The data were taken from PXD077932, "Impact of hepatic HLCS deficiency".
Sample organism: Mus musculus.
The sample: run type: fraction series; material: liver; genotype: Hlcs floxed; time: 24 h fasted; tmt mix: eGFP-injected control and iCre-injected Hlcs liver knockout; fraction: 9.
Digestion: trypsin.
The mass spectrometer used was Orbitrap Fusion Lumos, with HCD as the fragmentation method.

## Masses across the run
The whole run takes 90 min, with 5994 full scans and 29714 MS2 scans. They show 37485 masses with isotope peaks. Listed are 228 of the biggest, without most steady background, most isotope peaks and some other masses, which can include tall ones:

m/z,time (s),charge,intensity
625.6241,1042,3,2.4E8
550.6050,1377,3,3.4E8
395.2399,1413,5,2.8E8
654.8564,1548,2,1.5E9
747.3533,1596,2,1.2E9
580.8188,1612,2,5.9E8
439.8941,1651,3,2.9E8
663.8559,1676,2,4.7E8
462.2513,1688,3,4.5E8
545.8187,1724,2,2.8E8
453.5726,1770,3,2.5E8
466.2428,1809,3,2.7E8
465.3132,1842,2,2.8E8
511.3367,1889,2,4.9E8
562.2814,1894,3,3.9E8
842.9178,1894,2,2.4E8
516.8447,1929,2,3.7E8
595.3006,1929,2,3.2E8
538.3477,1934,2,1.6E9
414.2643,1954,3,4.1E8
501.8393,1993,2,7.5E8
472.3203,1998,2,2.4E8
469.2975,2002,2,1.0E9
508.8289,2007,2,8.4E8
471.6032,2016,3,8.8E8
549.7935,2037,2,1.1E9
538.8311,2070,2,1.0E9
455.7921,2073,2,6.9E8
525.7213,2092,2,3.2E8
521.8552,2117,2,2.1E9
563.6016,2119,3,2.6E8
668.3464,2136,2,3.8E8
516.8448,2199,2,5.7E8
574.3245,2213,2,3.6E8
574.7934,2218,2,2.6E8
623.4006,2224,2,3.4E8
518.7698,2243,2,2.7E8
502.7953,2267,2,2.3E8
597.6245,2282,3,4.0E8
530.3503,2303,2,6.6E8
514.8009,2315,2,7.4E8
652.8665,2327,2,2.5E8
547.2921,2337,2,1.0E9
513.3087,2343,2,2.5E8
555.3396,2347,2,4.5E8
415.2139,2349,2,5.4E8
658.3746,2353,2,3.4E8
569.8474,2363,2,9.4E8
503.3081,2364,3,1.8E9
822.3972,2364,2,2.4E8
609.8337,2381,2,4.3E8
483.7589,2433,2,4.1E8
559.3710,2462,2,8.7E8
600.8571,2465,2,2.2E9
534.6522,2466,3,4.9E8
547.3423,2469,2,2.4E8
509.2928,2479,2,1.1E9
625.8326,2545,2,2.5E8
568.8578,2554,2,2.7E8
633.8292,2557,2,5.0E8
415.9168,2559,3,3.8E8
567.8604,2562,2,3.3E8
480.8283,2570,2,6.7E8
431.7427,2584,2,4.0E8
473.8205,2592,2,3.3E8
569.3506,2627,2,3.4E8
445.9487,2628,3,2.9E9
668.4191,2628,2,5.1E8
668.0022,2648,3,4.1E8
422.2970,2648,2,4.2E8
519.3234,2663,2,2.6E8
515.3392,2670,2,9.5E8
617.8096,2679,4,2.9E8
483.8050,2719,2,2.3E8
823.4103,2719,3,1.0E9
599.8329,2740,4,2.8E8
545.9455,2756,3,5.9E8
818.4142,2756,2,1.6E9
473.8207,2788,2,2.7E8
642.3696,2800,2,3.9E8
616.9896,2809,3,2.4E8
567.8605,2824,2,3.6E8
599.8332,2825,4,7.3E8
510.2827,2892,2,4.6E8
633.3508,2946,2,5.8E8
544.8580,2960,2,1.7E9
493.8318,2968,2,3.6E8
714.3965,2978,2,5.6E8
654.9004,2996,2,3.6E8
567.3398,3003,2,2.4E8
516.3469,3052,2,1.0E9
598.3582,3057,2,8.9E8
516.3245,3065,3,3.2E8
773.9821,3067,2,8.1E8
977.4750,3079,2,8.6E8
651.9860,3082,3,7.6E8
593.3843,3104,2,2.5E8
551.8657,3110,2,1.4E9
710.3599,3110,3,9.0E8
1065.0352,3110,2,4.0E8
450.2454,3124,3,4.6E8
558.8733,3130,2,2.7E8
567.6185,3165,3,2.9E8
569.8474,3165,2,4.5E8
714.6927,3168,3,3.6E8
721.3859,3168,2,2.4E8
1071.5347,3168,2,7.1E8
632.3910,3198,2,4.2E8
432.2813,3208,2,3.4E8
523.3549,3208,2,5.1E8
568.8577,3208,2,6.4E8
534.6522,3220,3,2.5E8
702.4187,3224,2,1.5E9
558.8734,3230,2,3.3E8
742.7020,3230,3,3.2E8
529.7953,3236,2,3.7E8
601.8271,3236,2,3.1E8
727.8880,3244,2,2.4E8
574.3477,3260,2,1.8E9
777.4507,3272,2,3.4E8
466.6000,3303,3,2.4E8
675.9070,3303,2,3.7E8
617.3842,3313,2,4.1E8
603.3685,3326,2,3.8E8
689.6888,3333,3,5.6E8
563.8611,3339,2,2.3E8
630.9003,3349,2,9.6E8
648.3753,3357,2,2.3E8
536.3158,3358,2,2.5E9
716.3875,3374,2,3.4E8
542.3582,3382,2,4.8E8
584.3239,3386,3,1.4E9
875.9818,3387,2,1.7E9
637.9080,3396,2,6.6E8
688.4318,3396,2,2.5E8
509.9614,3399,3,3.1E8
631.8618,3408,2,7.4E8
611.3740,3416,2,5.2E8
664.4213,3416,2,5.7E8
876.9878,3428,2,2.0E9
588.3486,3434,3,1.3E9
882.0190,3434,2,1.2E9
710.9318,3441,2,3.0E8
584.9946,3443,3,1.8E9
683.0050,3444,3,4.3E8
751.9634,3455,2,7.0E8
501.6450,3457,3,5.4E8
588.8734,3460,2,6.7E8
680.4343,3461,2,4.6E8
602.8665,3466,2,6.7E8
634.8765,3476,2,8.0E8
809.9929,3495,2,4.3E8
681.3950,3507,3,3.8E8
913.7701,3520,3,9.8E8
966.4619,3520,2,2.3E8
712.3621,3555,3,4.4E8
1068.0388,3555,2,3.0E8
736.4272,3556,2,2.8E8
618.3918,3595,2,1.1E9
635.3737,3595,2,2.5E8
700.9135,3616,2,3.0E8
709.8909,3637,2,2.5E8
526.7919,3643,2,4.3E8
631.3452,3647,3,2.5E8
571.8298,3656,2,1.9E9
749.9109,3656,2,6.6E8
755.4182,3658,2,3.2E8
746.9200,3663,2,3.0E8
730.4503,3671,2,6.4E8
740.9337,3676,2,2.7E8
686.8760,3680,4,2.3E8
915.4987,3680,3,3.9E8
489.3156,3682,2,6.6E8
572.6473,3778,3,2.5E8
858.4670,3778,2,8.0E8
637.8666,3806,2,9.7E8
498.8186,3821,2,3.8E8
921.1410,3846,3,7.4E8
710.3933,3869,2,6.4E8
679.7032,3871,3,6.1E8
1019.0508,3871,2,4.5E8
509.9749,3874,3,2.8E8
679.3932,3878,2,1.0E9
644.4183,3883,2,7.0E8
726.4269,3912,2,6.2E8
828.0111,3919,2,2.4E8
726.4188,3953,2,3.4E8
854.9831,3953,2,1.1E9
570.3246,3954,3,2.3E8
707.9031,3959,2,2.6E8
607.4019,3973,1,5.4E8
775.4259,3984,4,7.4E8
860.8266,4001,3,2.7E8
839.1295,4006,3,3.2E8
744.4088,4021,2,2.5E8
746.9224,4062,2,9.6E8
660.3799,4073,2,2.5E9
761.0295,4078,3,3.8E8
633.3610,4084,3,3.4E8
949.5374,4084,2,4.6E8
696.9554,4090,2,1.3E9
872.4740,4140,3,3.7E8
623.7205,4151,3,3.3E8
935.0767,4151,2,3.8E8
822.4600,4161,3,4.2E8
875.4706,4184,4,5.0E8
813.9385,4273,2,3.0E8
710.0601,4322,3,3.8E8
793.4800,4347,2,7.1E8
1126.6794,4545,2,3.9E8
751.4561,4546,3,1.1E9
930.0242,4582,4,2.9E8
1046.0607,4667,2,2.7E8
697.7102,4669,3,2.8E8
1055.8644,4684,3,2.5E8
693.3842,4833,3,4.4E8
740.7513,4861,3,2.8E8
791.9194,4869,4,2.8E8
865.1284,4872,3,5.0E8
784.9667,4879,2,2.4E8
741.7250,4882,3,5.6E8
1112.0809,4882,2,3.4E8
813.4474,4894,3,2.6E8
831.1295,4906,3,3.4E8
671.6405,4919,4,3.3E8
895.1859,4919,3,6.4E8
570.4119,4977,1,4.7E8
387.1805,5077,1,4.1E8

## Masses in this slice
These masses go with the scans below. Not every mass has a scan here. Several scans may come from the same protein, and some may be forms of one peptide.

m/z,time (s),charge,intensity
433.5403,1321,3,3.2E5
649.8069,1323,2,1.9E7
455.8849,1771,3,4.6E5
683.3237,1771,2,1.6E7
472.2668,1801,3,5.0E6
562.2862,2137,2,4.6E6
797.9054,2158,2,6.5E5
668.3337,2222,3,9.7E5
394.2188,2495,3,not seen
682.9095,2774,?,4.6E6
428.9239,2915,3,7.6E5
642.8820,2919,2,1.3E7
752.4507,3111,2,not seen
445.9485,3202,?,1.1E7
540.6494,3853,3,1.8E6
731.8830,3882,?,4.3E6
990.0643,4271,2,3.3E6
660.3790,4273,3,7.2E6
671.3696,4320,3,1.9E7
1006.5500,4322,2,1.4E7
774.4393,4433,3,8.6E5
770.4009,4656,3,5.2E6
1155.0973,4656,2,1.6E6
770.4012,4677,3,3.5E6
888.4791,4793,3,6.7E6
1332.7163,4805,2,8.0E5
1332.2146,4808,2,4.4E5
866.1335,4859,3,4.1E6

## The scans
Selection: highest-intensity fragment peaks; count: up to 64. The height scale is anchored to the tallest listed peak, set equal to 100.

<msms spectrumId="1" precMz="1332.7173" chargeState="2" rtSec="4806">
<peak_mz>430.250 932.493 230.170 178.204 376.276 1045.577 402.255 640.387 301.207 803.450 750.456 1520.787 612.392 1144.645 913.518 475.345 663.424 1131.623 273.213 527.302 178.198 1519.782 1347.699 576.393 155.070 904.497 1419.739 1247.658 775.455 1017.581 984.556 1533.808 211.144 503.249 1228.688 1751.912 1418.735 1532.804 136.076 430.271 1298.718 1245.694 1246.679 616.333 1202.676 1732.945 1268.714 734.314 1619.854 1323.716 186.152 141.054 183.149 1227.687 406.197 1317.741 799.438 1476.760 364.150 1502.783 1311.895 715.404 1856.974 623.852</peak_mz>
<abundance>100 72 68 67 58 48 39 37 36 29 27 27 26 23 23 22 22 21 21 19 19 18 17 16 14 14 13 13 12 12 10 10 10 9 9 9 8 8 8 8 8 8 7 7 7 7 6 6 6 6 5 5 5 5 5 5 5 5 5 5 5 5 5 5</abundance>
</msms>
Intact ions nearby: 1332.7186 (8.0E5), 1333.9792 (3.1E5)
Sequences that fit:
- [TMT6plex]-AEPLYELVTATDFAYSSTVK[TMT6plex] with an M+1 precursor | 0.99
Assignments: 136.076 [imm. Y], 183.149 [internal PL-28], 211.144 [internal PL], 230.170 [tag ion], 273.213 [a1], 301.207 [b1], 364.150 [internal TDF], 376.276 [y1], 402.255 [a2], 406.197 [internal LYE], 430.250 [b2], 475.345 [y2], 503.249 [internal EPLY], 527.302 [b3], 576.393 [y3], 612.392 [a4], 616.333 [internal PLYEL], 640.387 [b4], 663.424 [y4], 715.404 [internal PLYELV], 750.456 [y5], 775.455 [a5], 803.450 [b5], 904.497 [a6], 913.518 [y6], 932.493 [b6], 984.556 [y7], 1017.581 [a7], 1045.577 [b7], 1131.623 [y8], 1144.645 [b8], 1227.687 [b9-18], 1228.688 [b9-18 13C], 1245.694 [b9], 1298.718 [b10-18], 1347.699 [y10], 1418.735 [y11], 1419.739 [y11 13C], 1519.782 [y12], 1520.787 [y12 13C], 1532.804 [b12], 1533.808 [b12 13C]

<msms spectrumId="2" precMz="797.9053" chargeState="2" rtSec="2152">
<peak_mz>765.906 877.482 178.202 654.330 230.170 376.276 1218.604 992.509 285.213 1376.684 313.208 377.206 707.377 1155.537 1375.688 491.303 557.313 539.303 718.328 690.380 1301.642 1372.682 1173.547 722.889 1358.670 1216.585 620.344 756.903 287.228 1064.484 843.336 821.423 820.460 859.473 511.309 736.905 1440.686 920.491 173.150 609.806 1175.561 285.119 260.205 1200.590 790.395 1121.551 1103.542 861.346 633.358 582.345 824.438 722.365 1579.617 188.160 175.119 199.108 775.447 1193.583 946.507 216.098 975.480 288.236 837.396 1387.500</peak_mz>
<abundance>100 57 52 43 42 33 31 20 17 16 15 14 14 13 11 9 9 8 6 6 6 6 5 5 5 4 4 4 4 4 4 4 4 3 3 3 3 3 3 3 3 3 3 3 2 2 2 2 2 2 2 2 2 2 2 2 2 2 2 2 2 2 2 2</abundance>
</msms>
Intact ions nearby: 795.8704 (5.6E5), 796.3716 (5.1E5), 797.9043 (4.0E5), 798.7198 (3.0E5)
Sequences that fit:
- [TMT6plex]-M[Oxidation]PEDGLSEDK[TMT6plex] | 0.99
Assignments: 230.170 [tag ion], 376.276 [y1], 377.206 [b1], 491.303 [y2], 539.303 [b3-64], 609.806 [y9^2], 620.344 [y3], 654.330 [b4-64], 707.377 [y4], 718.328 [b4], 765.906 [precursor-64^2], 820.460 [y5], 824.438 [b6-64], 859.473 [y6-18], 877.482 [y6], 992.509 [y7], 1103.542 [y8-18], 1121.551 [y8], 1155.537 [b9-64], 1200.590 [y9-18], 1218.604 [y9]

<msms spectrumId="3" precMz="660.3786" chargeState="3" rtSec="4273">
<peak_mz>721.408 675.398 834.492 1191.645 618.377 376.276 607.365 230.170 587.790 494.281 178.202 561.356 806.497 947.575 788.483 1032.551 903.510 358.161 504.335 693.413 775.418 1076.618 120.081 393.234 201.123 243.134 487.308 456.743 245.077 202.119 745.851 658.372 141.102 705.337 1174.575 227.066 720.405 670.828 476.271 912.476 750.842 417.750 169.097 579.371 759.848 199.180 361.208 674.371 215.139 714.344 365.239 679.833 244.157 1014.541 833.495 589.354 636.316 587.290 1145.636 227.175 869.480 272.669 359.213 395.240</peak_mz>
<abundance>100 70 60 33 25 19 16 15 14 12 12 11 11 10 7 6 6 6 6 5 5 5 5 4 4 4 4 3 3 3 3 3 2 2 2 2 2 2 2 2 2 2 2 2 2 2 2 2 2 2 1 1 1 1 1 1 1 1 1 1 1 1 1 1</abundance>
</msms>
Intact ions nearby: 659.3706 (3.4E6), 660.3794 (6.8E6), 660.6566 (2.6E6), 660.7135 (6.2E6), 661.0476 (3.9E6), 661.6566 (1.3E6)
Sequences that fit:
- [TMT6plex]-YTLNILEDIGGGQK[TMT6plex] | 0.99
Assignments: 199.180 [internal IL-28], 215.139 [internal TL], 227.066 [internal ED-18], 227.175 [internal IL], 230.170 [tag ion], 243.134 [internal LE], 244.157 [y2-17^2], 245.077 [internal ED], 272.669 [y3-17^2], 358.161 [internal LED], 365.239 [a1], 376.276 [y1], 393.234 [b1], 476.271 [b2-18], 487.308 [y2-17], 494.281 [b2], 504.335 [y2], 561.356 [y3], 579.371 [a3], 589.354 [b3-18], 607.365 [b3], 618.377 [y4], 658.372 [y5-17], 675.398 [y5], 693.413 [a4], 721.408 [b4], 788.483 [y6], 806.497 [a5], 834.492 [b5], 903.510 [y7], 947.575 [b6], 1014.541 [y8-18], 1032.551 [y8], 1076.618 [b7], 1145.636 [y9], 1191.645 [b8]

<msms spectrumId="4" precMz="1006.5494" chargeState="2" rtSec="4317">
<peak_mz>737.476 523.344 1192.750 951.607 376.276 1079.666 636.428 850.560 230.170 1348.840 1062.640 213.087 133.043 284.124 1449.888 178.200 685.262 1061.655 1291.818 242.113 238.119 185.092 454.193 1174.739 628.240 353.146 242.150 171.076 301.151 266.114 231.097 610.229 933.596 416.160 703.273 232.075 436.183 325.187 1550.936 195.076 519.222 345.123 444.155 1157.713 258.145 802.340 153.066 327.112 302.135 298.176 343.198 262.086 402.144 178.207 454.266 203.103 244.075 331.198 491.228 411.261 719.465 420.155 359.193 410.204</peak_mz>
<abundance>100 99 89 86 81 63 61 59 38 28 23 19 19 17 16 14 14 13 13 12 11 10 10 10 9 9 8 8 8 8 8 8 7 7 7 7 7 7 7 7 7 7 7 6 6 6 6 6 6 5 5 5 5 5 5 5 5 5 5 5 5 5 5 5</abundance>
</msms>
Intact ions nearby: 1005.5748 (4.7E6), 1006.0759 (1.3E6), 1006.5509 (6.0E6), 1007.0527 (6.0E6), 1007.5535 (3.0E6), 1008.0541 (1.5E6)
Sequences that fit:
- ETAC[Carbamidomethyl]TTGVLQTLTLFK[TMT6plex] | 0.99
Assignments: 133.043 [imm. C(cam)], 203.103 [a2], 213.087 [b2-18], 230.170 [tag ion], 231.097 [b2], 232.075 [internal AC[Carbamidomethyl]], 242.150 [internal LQ], 244.075 [internal C[Carbamidomethyl]T-18], 258.145 [internal TGV], 262.086 [internal C[Carbamidomethyl]T], 284.124 [b3-18], 302.135 [b3], 325.187 [internal LQT-18], 343.198 [internal LQT], 359.193 [internal TTGV], 376.276 [y1], 420.155 [internal C[Carbamidomethyl]TTG], 444.155 [b4-18], 523.344 [y2], 636.428 [y3], 703.273 [b7-18], 719.465 [y4-18], 737.476 [y4], 802.340 [b8-18], 850.560 [y5], 933.596 [y6-18], 951.607 [y6], 1061.655 [y7-18], 1062.640 [y7-17], 1079.666 [y7], 1174.739 [y8-18], 1192.750 [y8], 1291.818 [y9], 1348.840 [y10], 1449.888 [y11], 1550.936 [y12]

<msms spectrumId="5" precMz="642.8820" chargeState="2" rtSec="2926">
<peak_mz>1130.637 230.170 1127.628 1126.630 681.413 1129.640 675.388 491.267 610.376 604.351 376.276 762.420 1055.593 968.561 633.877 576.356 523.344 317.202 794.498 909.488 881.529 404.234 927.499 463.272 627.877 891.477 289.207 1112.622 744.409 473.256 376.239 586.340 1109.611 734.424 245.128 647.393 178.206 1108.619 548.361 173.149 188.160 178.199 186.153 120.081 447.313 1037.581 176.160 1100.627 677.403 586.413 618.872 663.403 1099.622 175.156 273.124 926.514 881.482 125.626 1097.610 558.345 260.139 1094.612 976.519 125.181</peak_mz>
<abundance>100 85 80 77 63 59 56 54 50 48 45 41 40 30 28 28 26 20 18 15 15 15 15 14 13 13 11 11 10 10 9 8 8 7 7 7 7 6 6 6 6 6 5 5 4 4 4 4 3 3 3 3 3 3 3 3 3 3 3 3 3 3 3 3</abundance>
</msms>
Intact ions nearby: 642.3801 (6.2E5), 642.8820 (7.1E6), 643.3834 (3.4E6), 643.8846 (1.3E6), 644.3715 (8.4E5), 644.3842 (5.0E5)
Sequences that fit:
- [TMT6plex]-SSSIASFK[TMT6plex] | 0.99
Assignments: 120.081 [imm. F], 230.170 [tag ion], 289.207 [a1], 317.202 [b1], 376.239 [a2], 376.276 [y1], 404.234 [b2], 463.272 [a3], 473.256 [b3-18], 491.267 [b3], 523.344 [y2], 576.356 [a4], 586.340 [b4-18], 604.351 [b4], 610.376 [y3], 633.877 [precursor-18^2], 647.393 [a5], 663.403 [y4-18], 675.388 [b5], 681.413 [y4], 734.424 [a6], 744.409 [b6-18], 762.420 [b6], 794.498 [y5], 881.529 [y6], 891.477 [b7-18], 909.488 [b7], 968.561 [y7]

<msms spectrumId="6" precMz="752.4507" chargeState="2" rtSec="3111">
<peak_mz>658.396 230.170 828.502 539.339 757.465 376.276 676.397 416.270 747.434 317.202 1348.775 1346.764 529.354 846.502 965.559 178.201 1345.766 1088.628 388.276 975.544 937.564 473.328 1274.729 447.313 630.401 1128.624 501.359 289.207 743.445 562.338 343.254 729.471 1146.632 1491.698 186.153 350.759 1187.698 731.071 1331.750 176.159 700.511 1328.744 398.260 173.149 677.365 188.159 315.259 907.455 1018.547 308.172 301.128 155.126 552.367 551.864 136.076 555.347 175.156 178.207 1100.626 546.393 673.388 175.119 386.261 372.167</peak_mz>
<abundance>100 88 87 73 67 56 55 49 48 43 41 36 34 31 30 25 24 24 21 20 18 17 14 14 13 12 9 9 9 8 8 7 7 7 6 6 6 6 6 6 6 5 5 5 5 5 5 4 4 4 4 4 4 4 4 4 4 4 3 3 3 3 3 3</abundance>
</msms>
Sequences that fit:
- [TMT6plex]-SVLEVAHYK[TMT6plex] | 0.99
Assignments: 136.076 [imm. Y], 230.170 [tag ion], 289.207 [a1], 301.128 [internal HY], 308.172 [internal VAH], 317.202 [b1], 372.167 [internal AHY], 376.276 [y1], 388.276 [a2], 398.260 [b2-18], 416.270 [b2], 501.359 [a3], 529.354 [b3], 539.339 [y2], 630.401 [a4], 658.396 [b4], 676.397 [y3], 729.471 [a5], 743.445 [precursor-18^2], 747.434 [y4], 757.465 [b5], 828.502 [b6], 846.502 [y5], 937.564 [a7], 965.559 [b7], 975.544 [y6], 1088.628 [y7], 1100.626 [a8], 1128.624 [b8], 1187.698 [y8]

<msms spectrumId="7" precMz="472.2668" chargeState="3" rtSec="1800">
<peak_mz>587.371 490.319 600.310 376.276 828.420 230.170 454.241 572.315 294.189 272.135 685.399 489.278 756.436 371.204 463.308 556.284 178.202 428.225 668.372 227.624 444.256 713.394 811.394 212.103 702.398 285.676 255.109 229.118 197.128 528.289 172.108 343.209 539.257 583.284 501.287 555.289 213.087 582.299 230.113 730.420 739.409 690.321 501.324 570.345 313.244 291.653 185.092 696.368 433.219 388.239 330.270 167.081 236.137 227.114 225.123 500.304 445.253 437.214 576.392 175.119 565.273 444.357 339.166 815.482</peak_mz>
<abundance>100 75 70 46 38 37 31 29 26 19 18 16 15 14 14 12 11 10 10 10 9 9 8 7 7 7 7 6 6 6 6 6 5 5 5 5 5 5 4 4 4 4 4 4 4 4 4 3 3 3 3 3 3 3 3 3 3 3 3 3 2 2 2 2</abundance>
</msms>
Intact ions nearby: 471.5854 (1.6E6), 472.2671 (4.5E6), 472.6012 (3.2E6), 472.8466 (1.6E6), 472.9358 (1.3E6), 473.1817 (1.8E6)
Sequences that fit:
- RDVTQLDPNK[TMT6plex] | 0.99
Assignments: 185.092 [internal DP-28], 212.103 [internal PN], 213.087 [internal DP], 227.624 [b4-18^2], 229.118 [internal LD], 230.113 [internal TQ], 230.170 [tag ion], 255.109 [b2-17], 272.135 [b2], 285.676 [y3-17^2], 291.653 [b5-18^2], 294.189 [y3^2], 343.209 [a3], 371.204 [b3], 376.276 [y1], 454.241 [b4-18], 490.319 [y2], 570.345 [y3-17], 572.315 [a5], 582.299 [b5-18], 583.284 [b5-17], 587.371 [y3], 600.310 [b5], 685.399 [a6], 696.368 [b6-17], 702.398 [y4], 713.394 [b6], 811.394 [b7-17], 815.482 [y5], 828.420 [b7]

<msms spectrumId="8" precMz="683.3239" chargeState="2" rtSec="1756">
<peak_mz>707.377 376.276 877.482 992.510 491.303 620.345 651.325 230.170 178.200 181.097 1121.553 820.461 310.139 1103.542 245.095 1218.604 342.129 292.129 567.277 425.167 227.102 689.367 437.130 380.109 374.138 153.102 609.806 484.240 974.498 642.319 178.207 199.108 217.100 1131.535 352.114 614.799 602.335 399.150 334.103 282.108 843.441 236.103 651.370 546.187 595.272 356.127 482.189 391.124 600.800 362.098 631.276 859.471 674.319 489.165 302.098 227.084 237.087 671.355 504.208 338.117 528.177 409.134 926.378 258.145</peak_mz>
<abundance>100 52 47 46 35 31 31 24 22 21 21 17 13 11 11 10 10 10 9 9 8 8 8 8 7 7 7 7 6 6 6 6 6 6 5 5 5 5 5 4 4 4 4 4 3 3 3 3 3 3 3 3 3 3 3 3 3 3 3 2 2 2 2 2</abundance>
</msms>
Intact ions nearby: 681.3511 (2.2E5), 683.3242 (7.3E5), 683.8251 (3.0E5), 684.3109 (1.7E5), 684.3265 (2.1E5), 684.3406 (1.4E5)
Against scan 2, this peptide measures about 229.16 Da lighter. Recurring here: that scan's y3, y4, y5, y6, y7, y8, y9 and y9^2. Moved by the same mass: that scan's b4 to 489.165.
Sequences that fit:
- M[Oxidation]PEDGLSEDK[TMT6plex] | 0.99
Assignments: 181.097 [b2-64], 199.108 [internal PE-28], 217.100 [a2], 227.084 [b2-18], 227.102 [internal PE], 230.170 [tag ion], 245.095 [b2], 258.145 [internal GLS], 302.098 [internal EDG], 310.139 [b3-64], 342.129 [internal PED], 356.127 [b3-18], 374.138 [b3], 376.276 [y1], 399.150 [internal PEDG], 425.167 [b4-64], 482.189 [b5-64], 489.165 [b4], 491.303 [y2], 528.177 [b5-18], 546.187 [b5], 595.272 [b6-64], 600.800 [y9-18^2], 602.335 [y3-18], 609.806 [y9^2], 620.345 [y3], 651.325 [precursor-64^2], 674.319 [precursor-18^2], 689.367 [y4-18], 707.377 [y4], 820.461 [y5], 859.471 [y6-18], 877.482 [y6], 926.378 [b9-64], 974.498 [y7-18], 992.510 [y7], 1103.542 [y8-18], 1121.553 [y8], 1218.604 [y9]

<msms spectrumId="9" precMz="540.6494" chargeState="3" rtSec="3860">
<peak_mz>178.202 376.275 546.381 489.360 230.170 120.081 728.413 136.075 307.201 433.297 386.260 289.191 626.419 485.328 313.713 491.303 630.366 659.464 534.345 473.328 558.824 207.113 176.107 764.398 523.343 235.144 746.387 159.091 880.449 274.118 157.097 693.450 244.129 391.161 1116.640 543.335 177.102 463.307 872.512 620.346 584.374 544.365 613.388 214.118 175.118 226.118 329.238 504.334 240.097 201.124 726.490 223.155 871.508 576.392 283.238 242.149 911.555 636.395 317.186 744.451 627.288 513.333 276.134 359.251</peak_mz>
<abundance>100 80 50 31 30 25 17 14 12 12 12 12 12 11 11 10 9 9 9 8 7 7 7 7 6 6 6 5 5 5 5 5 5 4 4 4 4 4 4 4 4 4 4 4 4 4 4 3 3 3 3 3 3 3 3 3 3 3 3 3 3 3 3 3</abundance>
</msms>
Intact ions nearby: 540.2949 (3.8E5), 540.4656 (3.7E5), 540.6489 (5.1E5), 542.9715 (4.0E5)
Sequences that fit: unidentified

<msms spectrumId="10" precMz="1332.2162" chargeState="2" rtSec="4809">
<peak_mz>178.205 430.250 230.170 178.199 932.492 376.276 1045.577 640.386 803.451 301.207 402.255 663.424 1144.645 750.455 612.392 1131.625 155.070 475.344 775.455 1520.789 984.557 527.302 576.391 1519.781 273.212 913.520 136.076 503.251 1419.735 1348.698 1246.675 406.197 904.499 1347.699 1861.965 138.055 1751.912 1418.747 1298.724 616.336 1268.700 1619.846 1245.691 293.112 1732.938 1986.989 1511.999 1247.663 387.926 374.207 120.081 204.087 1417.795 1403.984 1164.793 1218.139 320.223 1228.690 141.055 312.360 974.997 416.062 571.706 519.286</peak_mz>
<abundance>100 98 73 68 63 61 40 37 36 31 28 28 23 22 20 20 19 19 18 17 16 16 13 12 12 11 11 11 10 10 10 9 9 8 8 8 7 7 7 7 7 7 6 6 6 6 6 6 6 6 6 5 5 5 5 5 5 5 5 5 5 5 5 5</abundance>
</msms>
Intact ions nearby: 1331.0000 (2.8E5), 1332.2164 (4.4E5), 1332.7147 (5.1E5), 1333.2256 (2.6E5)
Sequences that fit:
- [TMT6plex]-AEPLYELVTATDFAYSSTVK[TMT6plex] | 0.99
Assignments: 120.081 [imm. F], 136.076 [imm. Y], 230.170 [tag ion], 273.212 [a1], 293.112 [internal YE], 301.207 [b1], 374.207 [internal PLY], 376.276 [y1], 402.255 [a2], 406.197 [internal LYE], 430.250 [b2], 475.344 [y2], 503.251 [internal EPLY], 527.302 [b3], 576.391 [y3], 612.392 [a4], 616.336 [internal PLYEL], 640.386 [b4], 663.424 [y4], 750.455 [y5], 775.455 [a5], 803.451 [b5], 904.499 [a6], 913.520 [y6], 932.492 [b6], 984.557 [y7], 1045.577 [b7], 1131.625 [y8], 1144.645 [b8], 1245.691 [b9], 1298.724 [b10-18], 1347.699 [y10], 1348.698 [y10 13C], 1418.747 [y11], 1519.781 [y12], 1520.789 [y12 13C]

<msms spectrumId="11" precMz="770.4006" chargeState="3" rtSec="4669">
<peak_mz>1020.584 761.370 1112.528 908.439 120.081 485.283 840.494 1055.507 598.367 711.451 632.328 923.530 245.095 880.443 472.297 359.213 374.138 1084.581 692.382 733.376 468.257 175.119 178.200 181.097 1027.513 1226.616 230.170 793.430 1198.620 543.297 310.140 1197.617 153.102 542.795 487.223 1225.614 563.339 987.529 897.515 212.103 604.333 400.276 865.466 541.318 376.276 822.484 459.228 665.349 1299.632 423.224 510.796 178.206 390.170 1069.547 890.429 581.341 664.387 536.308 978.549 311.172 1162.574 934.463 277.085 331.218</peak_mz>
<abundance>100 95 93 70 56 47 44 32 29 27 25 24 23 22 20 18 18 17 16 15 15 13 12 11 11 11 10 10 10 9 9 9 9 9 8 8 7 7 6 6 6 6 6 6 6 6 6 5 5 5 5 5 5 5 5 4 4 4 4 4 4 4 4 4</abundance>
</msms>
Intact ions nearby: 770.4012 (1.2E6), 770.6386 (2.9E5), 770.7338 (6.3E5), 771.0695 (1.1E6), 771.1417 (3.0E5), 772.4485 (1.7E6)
Sequences that fit:
- [TMT6plex]-ELC[Carbamidomethyl]EFFGIPM[Oxidation]EILPNVR | 0.99
Assignments: 120.081 [imm. F], 175.119 [y1], 212.103 [internal PN], 230.170 [tag ion], 245.095 [internal PM[Oxidation]], 277.085 [internal M[Oxidation]E], 311.172 [internal PNV], 331.218 [a1], 359.213 [b1], 374.138 [internal PM[Oxidation]E], 390.170 [internal M[Oxidation]EI], 468.257 [y4-17], 472.297 [b2], 485.283 [y4], 487.223 [internal IPM[Oxidation]E], 510.796 [y9-64^2], 542.795 [y9^2], 543.297 [y9^2 13C], 581.341 [y5-17], 598.367 [y5], 604.333 [a3], 632.328 [b3], 692.382 [y12-18^2], 711.451 [y6], 733.376 [a4], 761.370 [b4], 822.484 [y7-18], 840.494 [y7], 880.443 [a5], 890.429 [b5-18], 908.439 [b5], 923.530 [y8-64], 987.529 [y8], 1020.584 [y9-64], 1027.513 [a6], 1055.507 [b6], 1084.581 [y9], 1112.528 [b7], 1197.617 [a8], 1198.620 [a8 13C], 1225.614 [b8], 1226.616 [b8 13C]

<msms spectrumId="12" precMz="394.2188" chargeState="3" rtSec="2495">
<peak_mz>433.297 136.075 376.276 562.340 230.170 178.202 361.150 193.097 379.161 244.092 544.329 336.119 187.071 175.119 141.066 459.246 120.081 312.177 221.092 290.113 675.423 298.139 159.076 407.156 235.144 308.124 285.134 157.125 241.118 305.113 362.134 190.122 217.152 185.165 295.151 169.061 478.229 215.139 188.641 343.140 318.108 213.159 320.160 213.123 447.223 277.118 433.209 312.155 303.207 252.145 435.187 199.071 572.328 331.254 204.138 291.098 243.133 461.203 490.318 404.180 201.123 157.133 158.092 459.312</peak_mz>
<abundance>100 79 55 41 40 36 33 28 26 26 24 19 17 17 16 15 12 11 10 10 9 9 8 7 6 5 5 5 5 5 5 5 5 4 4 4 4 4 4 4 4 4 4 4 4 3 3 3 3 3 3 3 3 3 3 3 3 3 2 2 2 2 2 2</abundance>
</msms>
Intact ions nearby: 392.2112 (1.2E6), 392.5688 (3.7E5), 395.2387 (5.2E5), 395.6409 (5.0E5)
Sequences that fit:
- ADGYVLEGK[TMT6plex] | 0.99
Assignments: 136.075 [imm. Y], 159.076 [a2], 169.061 [b2-18], 185.165 [internal VL-28], 187.071 [b2], 188.641 [y1^2], 193.097 [internal GY-28], 213.159 [internal VL], 215.139 [internal LE-28], 217.152 [y2^2], 221.092 [internal GY], 230.170 [tag ion], 243.133 [internal LE], 244.092 [b3], 320.160 [internal GYV], 336.119 [internal DGY], 376.276 [y1], 379.161 [a4], 407.156 [b4], 433.297 [y2], 435.187 [internal DGYV], 544.329 [y3-18], 562.340 [y3], 675.423 [y4]

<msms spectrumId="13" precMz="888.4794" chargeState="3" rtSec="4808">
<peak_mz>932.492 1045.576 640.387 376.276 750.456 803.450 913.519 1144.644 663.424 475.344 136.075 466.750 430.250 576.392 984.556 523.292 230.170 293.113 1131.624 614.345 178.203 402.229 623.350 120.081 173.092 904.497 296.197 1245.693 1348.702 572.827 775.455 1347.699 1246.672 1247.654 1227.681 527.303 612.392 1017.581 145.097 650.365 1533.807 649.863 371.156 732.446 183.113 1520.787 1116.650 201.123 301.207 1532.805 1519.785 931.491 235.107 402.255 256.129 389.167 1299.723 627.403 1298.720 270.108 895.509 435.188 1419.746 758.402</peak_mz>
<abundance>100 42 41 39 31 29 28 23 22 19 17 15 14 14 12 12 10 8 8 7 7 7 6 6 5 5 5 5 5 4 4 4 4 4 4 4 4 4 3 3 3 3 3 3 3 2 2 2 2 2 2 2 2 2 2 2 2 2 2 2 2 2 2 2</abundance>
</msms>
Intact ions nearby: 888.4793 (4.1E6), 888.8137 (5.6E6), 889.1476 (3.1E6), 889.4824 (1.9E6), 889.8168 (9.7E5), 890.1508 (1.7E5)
Same neutral mass as scan 10, in a different charge state and at about the same time. The peaks in common include that scan's y3, y4, y5, y6, y7, y8, y10 and y12.
Sequences that fit:
- [TMT6plex]-AEPLYELVTATDFAYSSTVK[TMT6plex] | 0.99
Assignments: 120.081 [imm. F], 136.075 [imm. Y], 145.097 [internal TA-28], 173.092 [internal TA], 183.113 [internal VT-18], 201.123 [internal VT], 230.170 [tag ion], 235.107 [internal AY], 293.113 [internal YE], 301.207 [b1], 376.276 [y1], 389.167 [internal TATD], 402.255 [a2], 430.250 [b2], 435.188 [internal ATDF], 475.344 [y2], 527.303 [b3], 576.392 [y3], 612.392 [a4], 640.387 [b4], 663.424 [y4], 732.446 [y5-18], 750.456 [y5], 775.455 [a5], 803.450 [b5], 895.509 [y6-18], 904.497 [a6], 913.519 [y6], 932.492 [b6], 984.556 [y7], 1017.581 [a7], 1045.576 [b7], 1116.650 [a8], 1131.624 [y8], 1144.644 [b8], 1227.681 [b9-18], 1245.693 [b9], 1298.720 [b10-18], 1299.723 [b10-18 13C], 1347.699 [y10], 1348.702 [y10 13C], 1519.785 [y12], 1520.787 [y12 13C], 1532.805 [b12], 1533.807 [b12 13C]

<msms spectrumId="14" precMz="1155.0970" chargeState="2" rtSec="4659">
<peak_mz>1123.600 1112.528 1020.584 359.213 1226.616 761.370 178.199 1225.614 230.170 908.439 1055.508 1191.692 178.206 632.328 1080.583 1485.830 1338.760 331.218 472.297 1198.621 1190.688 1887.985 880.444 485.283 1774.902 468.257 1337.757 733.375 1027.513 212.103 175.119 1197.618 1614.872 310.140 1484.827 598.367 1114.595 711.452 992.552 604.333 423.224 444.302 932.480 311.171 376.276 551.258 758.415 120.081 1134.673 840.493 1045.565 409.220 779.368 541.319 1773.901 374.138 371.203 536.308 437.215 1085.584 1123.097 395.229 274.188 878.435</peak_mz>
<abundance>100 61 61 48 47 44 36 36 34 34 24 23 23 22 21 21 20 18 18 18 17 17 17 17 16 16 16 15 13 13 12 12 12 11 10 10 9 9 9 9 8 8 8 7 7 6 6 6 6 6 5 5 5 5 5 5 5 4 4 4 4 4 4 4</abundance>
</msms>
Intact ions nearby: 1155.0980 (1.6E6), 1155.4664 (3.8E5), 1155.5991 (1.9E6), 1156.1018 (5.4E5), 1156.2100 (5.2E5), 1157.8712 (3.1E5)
Same neutral mass as scan 11, at another charge and at about the same time. Shared peaks include that scan's b6, b7, b8, y1, y4, y5, y6 and y7.
Sequences that fit:
- [TMT6plex]-ELC[Carbamidomethyl]EFFGIPM[Oxidation]EILPNVR | 0.99
Assignments: 120.081 [imm. F], 175.119 [y1], 230.170 [tag ion], 274.188 [y2], 311.171 [internal PNV], 331.218 [a1], 359.213 [b1], 371.203 [y3-17], 374.138 [internal PM[Oxidation]E], 444.302 [a2], 468.257 [y4-17], 472.297 [b2], 485.283 [y4], 598.367 [y5], 604.333 [a3], 632.328 [b3], 711.452 [y6], 733.375 [a4], 761.370 [b4], 840.493 [y7], 880.444 [a5], 908.439 [b5], 1020.584 [y9-64], 1027.513 [a6], 1055.508 [b6], 1112.528 [b7], 1123.097 [precursor-64^2], 1190.688 [y11-64], 1191.692 [y11-64 13C], 1197.618 [a8], 1225.614 [b8], 1226.616 [b8 13C], 1337.757 [y12-64], 1338.760 [y12-64 13C], 1484.827 [y13-64], 1773.901 [y15-64]

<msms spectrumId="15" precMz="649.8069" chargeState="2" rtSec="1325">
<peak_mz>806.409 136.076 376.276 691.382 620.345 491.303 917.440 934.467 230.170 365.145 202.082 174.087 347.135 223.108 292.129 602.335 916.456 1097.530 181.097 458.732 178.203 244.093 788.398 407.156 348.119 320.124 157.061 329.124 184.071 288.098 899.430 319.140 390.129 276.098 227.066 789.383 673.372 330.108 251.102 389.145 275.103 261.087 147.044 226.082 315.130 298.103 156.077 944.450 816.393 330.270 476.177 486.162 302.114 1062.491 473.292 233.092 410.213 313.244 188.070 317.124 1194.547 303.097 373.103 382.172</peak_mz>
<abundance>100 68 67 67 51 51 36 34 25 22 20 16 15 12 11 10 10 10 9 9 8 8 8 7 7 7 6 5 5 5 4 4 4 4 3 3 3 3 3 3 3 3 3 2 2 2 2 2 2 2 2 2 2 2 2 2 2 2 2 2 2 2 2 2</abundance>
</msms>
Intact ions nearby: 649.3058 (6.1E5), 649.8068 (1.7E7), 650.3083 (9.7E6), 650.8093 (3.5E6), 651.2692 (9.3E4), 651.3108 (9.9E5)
Sequences that fit:
- NSYQDAEDK[TMT6plex] | 0.99
Assignments: 136.076 [imm. Y], 174.087 [a2], 184.071 [b2-18], 202.082 [b2], 223.108 [internal SY-28], 230.170 [tag ion], 233.092 [internal SY-18], 244.093 [internal QD], 251.102 [internal SY], 292.129 [internal YQ], 315.130 [internal QDA], 347.135 [b3-18], 348.119 [b3-17], 365.145 [b3], 376.276 [y1], 407.156 [internal YQD], 458.732 [y6-18^2], 473.292 [y2-18], 476.177 [b4-17], 491.303 [y2], 602.335 [y3-18], 620.345 [y3], 673.372 [y4-18], 691.382 [y4], 788.398 [y5-18], 789.383 [y5-17], 806.409 [y5], 916.456 [y6-18], 917.440 [y6-17], 934.467 [y6], 1097.530 [y7]

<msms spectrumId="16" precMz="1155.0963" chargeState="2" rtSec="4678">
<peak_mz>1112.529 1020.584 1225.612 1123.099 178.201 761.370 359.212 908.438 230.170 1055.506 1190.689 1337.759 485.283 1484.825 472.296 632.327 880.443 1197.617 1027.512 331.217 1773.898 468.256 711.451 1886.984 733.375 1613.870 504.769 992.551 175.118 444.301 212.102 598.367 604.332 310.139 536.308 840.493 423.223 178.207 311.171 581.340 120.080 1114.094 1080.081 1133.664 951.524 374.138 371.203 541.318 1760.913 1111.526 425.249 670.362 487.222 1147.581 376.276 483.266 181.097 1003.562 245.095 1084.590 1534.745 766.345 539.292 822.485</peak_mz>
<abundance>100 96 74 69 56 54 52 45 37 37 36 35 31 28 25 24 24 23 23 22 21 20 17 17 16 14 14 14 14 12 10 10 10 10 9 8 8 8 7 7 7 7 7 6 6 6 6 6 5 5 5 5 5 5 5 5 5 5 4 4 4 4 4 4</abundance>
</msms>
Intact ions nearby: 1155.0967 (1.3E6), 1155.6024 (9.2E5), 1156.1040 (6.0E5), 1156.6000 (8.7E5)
The same precursor as scan 14 and at about the same time. The peaks in common include that scan's b6, b7, b8, y1, y4, y5, y6 and y7.
Sequences that fit:
- [TMT6plex]-ELC[Carbamidomethyl]EFFGIPM[Oxidation]EILPNVR | 0.99
Assignments: 120.080 [imm. F], 175.118 [y1], 212.102 [internal PN], 230.170 [tag ion], 245.095 [internal PM[Oxidation]], 311.171 [internal PNV], 331.217 [a1], 359.212 [b1], 371.203 [y3-17], 374.138 [internal PM[Oxidation]E], 444.301 [a2], 468.256 [y4-17], 472.296 [b2], 485.283 [y4], 487.222 [internal IPM[Oxidation]E], 581.340 [y5-17], 598.367 [y5], 604.332 [a3], 632.327 [b3], 711.451 [y6], 733.375 [a4], 761.370 [b4], 822.485 [y7-18], 840.493 [y7], 880.443 [a5], 908.438 [b5], 1020.584 [y9-64], 1027.512 [a6], 1055.506 [b6], 1084.590 [y9], 1112.529 [b7], 1123.099 [precursor-64^2], 1133.664 [y10-64], 1190.689 [y11-64], 1197.617 [a8], 1225.612 [b8], 1337.759 [y12-64], 1484.825 [y13-64], 1534.745 [b11-64], 1613.870 [y14-64], 1760.913 [b13-64], 1773.898 [y15-64], 1886.984 [y16-64]

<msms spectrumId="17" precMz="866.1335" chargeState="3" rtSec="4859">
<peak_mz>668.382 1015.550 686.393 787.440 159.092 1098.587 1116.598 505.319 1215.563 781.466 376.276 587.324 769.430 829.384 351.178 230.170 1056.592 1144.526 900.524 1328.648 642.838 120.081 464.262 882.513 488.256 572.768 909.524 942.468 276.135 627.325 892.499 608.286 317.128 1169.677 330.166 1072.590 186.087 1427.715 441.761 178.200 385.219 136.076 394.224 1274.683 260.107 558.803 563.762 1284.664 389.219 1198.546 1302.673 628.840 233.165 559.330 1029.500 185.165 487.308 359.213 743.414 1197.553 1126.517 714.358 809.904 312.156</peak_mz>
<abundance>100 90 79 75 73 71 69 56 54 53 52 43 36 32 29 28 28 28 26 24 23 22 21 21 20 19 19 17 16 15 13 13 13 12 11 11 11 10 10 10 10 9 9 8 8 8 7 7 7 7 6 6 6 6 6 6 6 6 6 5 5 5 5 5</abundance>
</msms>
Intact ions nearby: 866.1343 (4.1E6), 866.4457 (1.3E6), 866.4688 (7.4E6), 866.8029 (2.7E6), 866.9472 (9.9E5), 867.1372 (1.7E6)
Sequences that fit:
- VNHLYSDLSDALVIFQLYEK[TMT6plex] | 0.99
Assignments: 120.081 [imm. F], 136.076 [imm. Y], 230.170 [tag ion], 276.135 [internal FQ], 351.178 [b3], 376.276 [y1], 389.219 [internal IFQ], 464.262 [b4], 487.308 [y2-18], 505.319 [y2], 563.762 [b10-18^2], 572.768 [b10^2], 608.286 [b11^2], 627.325 [b5], 668.382 [y3], 714.358 [b6], 781.466 [y4], 829.384 [b7], 892.499 [y5-17], 909.524 [y5], 942.468 [b8], 1029.500 [b9], 1056.592 [y6], 1126.517 [b10-18], 1144.526 [b10], 1169.677 [y7], 1197.553 [b11-18], 1198.546 [b11-17], 1215.563 [b11], 1328.648 [b12], 1427.715 [b13]

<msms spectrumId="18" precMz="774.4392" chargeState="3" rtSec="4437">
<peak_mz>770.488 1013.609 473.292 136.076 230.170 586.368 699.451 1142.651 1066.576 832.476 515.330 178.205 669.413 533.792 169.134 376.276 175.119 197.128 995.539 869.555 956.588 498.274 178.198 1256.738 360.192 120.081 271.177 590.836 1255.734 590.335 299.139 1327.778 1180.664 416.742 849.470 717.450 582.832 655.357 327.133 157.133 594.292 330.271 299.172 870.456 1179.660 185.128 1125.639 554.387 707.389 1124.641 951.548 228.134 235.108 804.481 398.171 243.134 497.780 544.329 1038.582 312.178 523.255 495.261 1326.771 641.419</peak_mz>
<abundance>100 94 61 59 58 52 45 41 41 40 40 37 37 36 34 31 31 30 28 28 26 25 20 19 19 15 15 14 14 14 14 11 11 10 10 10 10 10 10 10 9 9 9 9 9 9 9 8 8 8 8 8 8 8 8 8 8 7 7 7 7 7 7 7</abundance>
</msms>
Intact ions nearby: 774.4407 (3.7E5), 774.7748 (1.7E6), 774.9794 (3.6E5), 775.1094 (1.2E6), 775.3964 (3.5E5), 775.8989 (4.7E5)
Sequences that fit:
- DK[TMT6plex]PVYYALEGSVAIAGAVIR | 0.85
- K[TMT6plex]DPVYYALEGSVAIAGAVIR | 0.15
Assignments (best match): 136.076 [imm. Y], 157.133 [internal AL-28], 169.134 [internal PV-28], 175.119 [y1], 185.128 [internal AL], 197.128 [internal PV], 228.134 [internal GAV], 230.170 [tag ion], 235.108 [internal YA], 243.134 [internal LE], 271.177 [y2-17], 299.139 [internal YY-28], 299.172 [internal AGAV], 327.133 [internal YY], 360.192 [internal PVY], 398.171 [internal YYA], 416.742 [b5^2], 473.292 [b2], 498.274 [b6^2], 515.330 [y5], 523.255 [internal PVYY], 533.792 [b7^2], 554.387 [internal K[TMT6plex]PV], 586.368 [y6], 590.335 [b8^2], 590.836 [b8^2 13C], 594.292 [internal PVYYA], 641.419 [a4], 669.413 [b4], 699.451 [y7], 717.450 [internal K[TMT6plex]PVY], 770.488 [y8], 804.481 [a5], 832.476 [b5], 869.555 [y9], 956.588 [y10], 995.539 [b6], 1013.609 [y11], 1038.582 [a7], 1066.576 [b7], 1124.641 [y12-18], 1125.639 [y12-18 13C], 1142.651 [y12], 1179.660 [b8], 1180.664 [b8 13C], 1255.734 [y13], 1256.738 [y13 13C], 1326.771 [y14], 1327.778 [y14 13C]

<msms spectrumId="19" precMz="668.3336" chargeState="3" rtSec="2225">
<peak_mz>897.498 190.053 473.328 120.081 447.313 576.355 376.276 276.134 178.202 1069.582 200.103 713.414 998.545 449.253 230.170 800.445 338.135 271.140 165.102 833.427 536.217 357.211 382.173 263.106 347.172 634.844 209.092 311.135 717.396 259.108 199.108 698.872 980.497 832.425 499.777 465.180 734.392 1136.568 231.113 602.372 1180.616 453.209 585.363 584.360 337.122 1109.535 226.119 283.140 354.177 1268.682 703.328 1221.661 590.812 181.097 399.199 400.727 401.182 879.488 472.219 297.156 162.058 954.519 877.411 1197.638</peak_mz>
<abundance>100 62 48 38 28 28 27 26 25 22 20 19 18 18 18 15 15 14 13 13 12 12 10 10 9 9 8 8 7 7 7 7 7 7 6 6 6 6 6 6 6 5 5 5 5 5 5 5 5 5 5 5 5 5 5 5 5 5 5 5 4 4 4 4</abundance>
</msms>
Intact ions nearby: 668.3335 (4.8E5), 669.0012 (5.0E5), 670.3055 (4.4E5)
Sequences that fit:
- [Acetyl]-M[Oxidation]FQAAGAAQATPSHEAK[TMT6plex] | 0.99
Assignments: 120.081 [imm. F], 162.058 [a1], 181.097 [internal TP-18], 190.053 [b1], 199.108 [internal TP], 200.103 [internal QA], 230.170 [tag ion], 271.140 [internal QAA], 276.134 [internal FQ], 337.122 [b2], 347.172 [internal FQA], 357.211 [y4^2], 376.276 [y1], 400.727 [y5^2], 401.182 [b3-64], 447.313 [y2], 449.253 [y6^2], 465.180 [b3], 472.219 [b4-64], 499.777 [y7^2], 536.217 [b4], 576.355 [y3], 590.812 [y9-17^2], 634.844 [y10^2], 698.872 [y12^2], 713.414 [y4], 734.392 [y13^2], 800.445 [y5], 879.488 [y6-18], 897.498 [y6], 998.545 [y7], 1069.582 [y8], 1180.616 [y9-17], 1197.638 [y9], 1268.682 [y10]

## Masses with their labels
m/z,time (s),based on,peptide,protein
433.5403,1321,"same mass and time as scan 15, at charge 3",NSYQDAEDK[TMT6plex],Cald1
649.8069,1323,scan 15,NSYQDAEDK[TMT6plex],Cald1
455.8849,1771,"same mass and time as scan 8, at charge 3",M[Oxidation]PEDGLSEDK[TMT6plex],Cald1
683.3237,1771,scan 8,M[Oxidation]PEDGLSEDK[TMT6plex],Cald1
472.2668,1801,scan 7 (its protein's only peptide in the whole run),RDVTQLDPNK[TMT6plex],Faf1 (rests on one peptide)
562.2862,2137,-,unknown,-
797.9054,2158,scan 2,[TMT6plex]-M[Oxidation]PEDGLSEDK[TMT6plex],Cald1
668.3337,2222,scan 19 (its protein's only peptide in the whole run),[Acetyl]-M[Oxidation]FQAAGAAQATPSHEAK[TMT6plex],Limd2 (rests on one peptide)
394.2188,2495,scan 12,ADGYVLEGK[TMT6plex],Rps8
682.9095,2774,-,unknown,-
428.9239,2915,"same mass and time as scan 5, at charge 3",[TMT6plex]-SSSIASFK[TMT6plex],Lcp1
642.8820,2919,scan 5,[TMT6plex]-SSSIASFK[TMT6plex],Lcp1
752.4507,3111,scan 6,[TMT6plex]-SVLEVAHYK[TMT6plex],C8b
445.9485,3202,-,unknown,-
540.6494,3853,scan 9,unknown,-
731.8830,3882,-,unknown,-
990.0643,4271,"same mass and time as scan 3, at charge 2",[TMT6plex]-YTLNILEDIGGGQK[TMT6plex],Lcp1
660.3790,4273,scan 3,[TMT6plex]-YTLNILEDIGGGQK[TMT6plex],Lcp1
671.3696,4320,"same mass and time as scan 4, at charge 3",ETAC[Carbamidomethyl]TTGVLQTLTLFK[TMT6plex],Dnpep
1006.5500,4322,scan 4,ETAC[Carbamidomethyl]TTGVLQTLTLFK[TMT6plex],Dnpep
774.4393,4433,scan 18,DK[TMT6plex]PVYYALEGSVAIAGAVIR,Gk
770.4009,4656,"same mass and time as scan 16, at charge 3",[TMT6plex]-ELC[Carbamidomethyl]EFFGIPM[Oxidation]EILPNVR,Gk
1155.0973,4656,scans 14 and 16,[TMT6plex]-ELC[Carbamidomethyl]EFFGIPM[Oxidation]EILPNVR,Gk
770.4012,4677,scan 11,[TMT6plex]-ELC[Carbamidomethyl]EFFGIPM[Oxidation]EILPNVR,Gk
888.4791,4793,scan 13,[TMT6plex]-AEPLYELVTATDFAYSSTVK[TMT6plex],C8b
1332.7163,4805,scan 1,[TMT6plex]-AEPLYELVTATDFAYSSTVK[TMT6plex] with an M+1 precursor,C8b
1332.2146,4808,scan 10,[TMT6plex]-AEPLYELVTATDFAYSSTVK[TMT6plex],C8b
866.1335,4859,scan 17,VNHLYSDLSDALVIFQLYEK[TMT6plex],Lcp1

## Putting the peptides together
- Scans 1, 6, 10 and 13: 2 peptides of Complement component C8 beta chain (C8b, Q8BH35). These scans cover residues 296-304 and 466-485 of its 589 residues.
- Scans 2, 8 and 15: 2 peptides of Caldesmon 1 (Cald1, E9QA15). These scans cover residues 175-183 and 598-607 of its 768 residues.
- Scans 3, 5 and 17: 3 peptides of Plastin-2 (Lcp1, Q61233). These scans cover residues 413-432, 502-515 and 535-542 of its 627 residues.
- Scans 11, 14, 16 and 18: 2 peptides of Glycerol kinase (Gk, Q64516). These scans cover residues 218-234 and 317-336 of its 559 residues.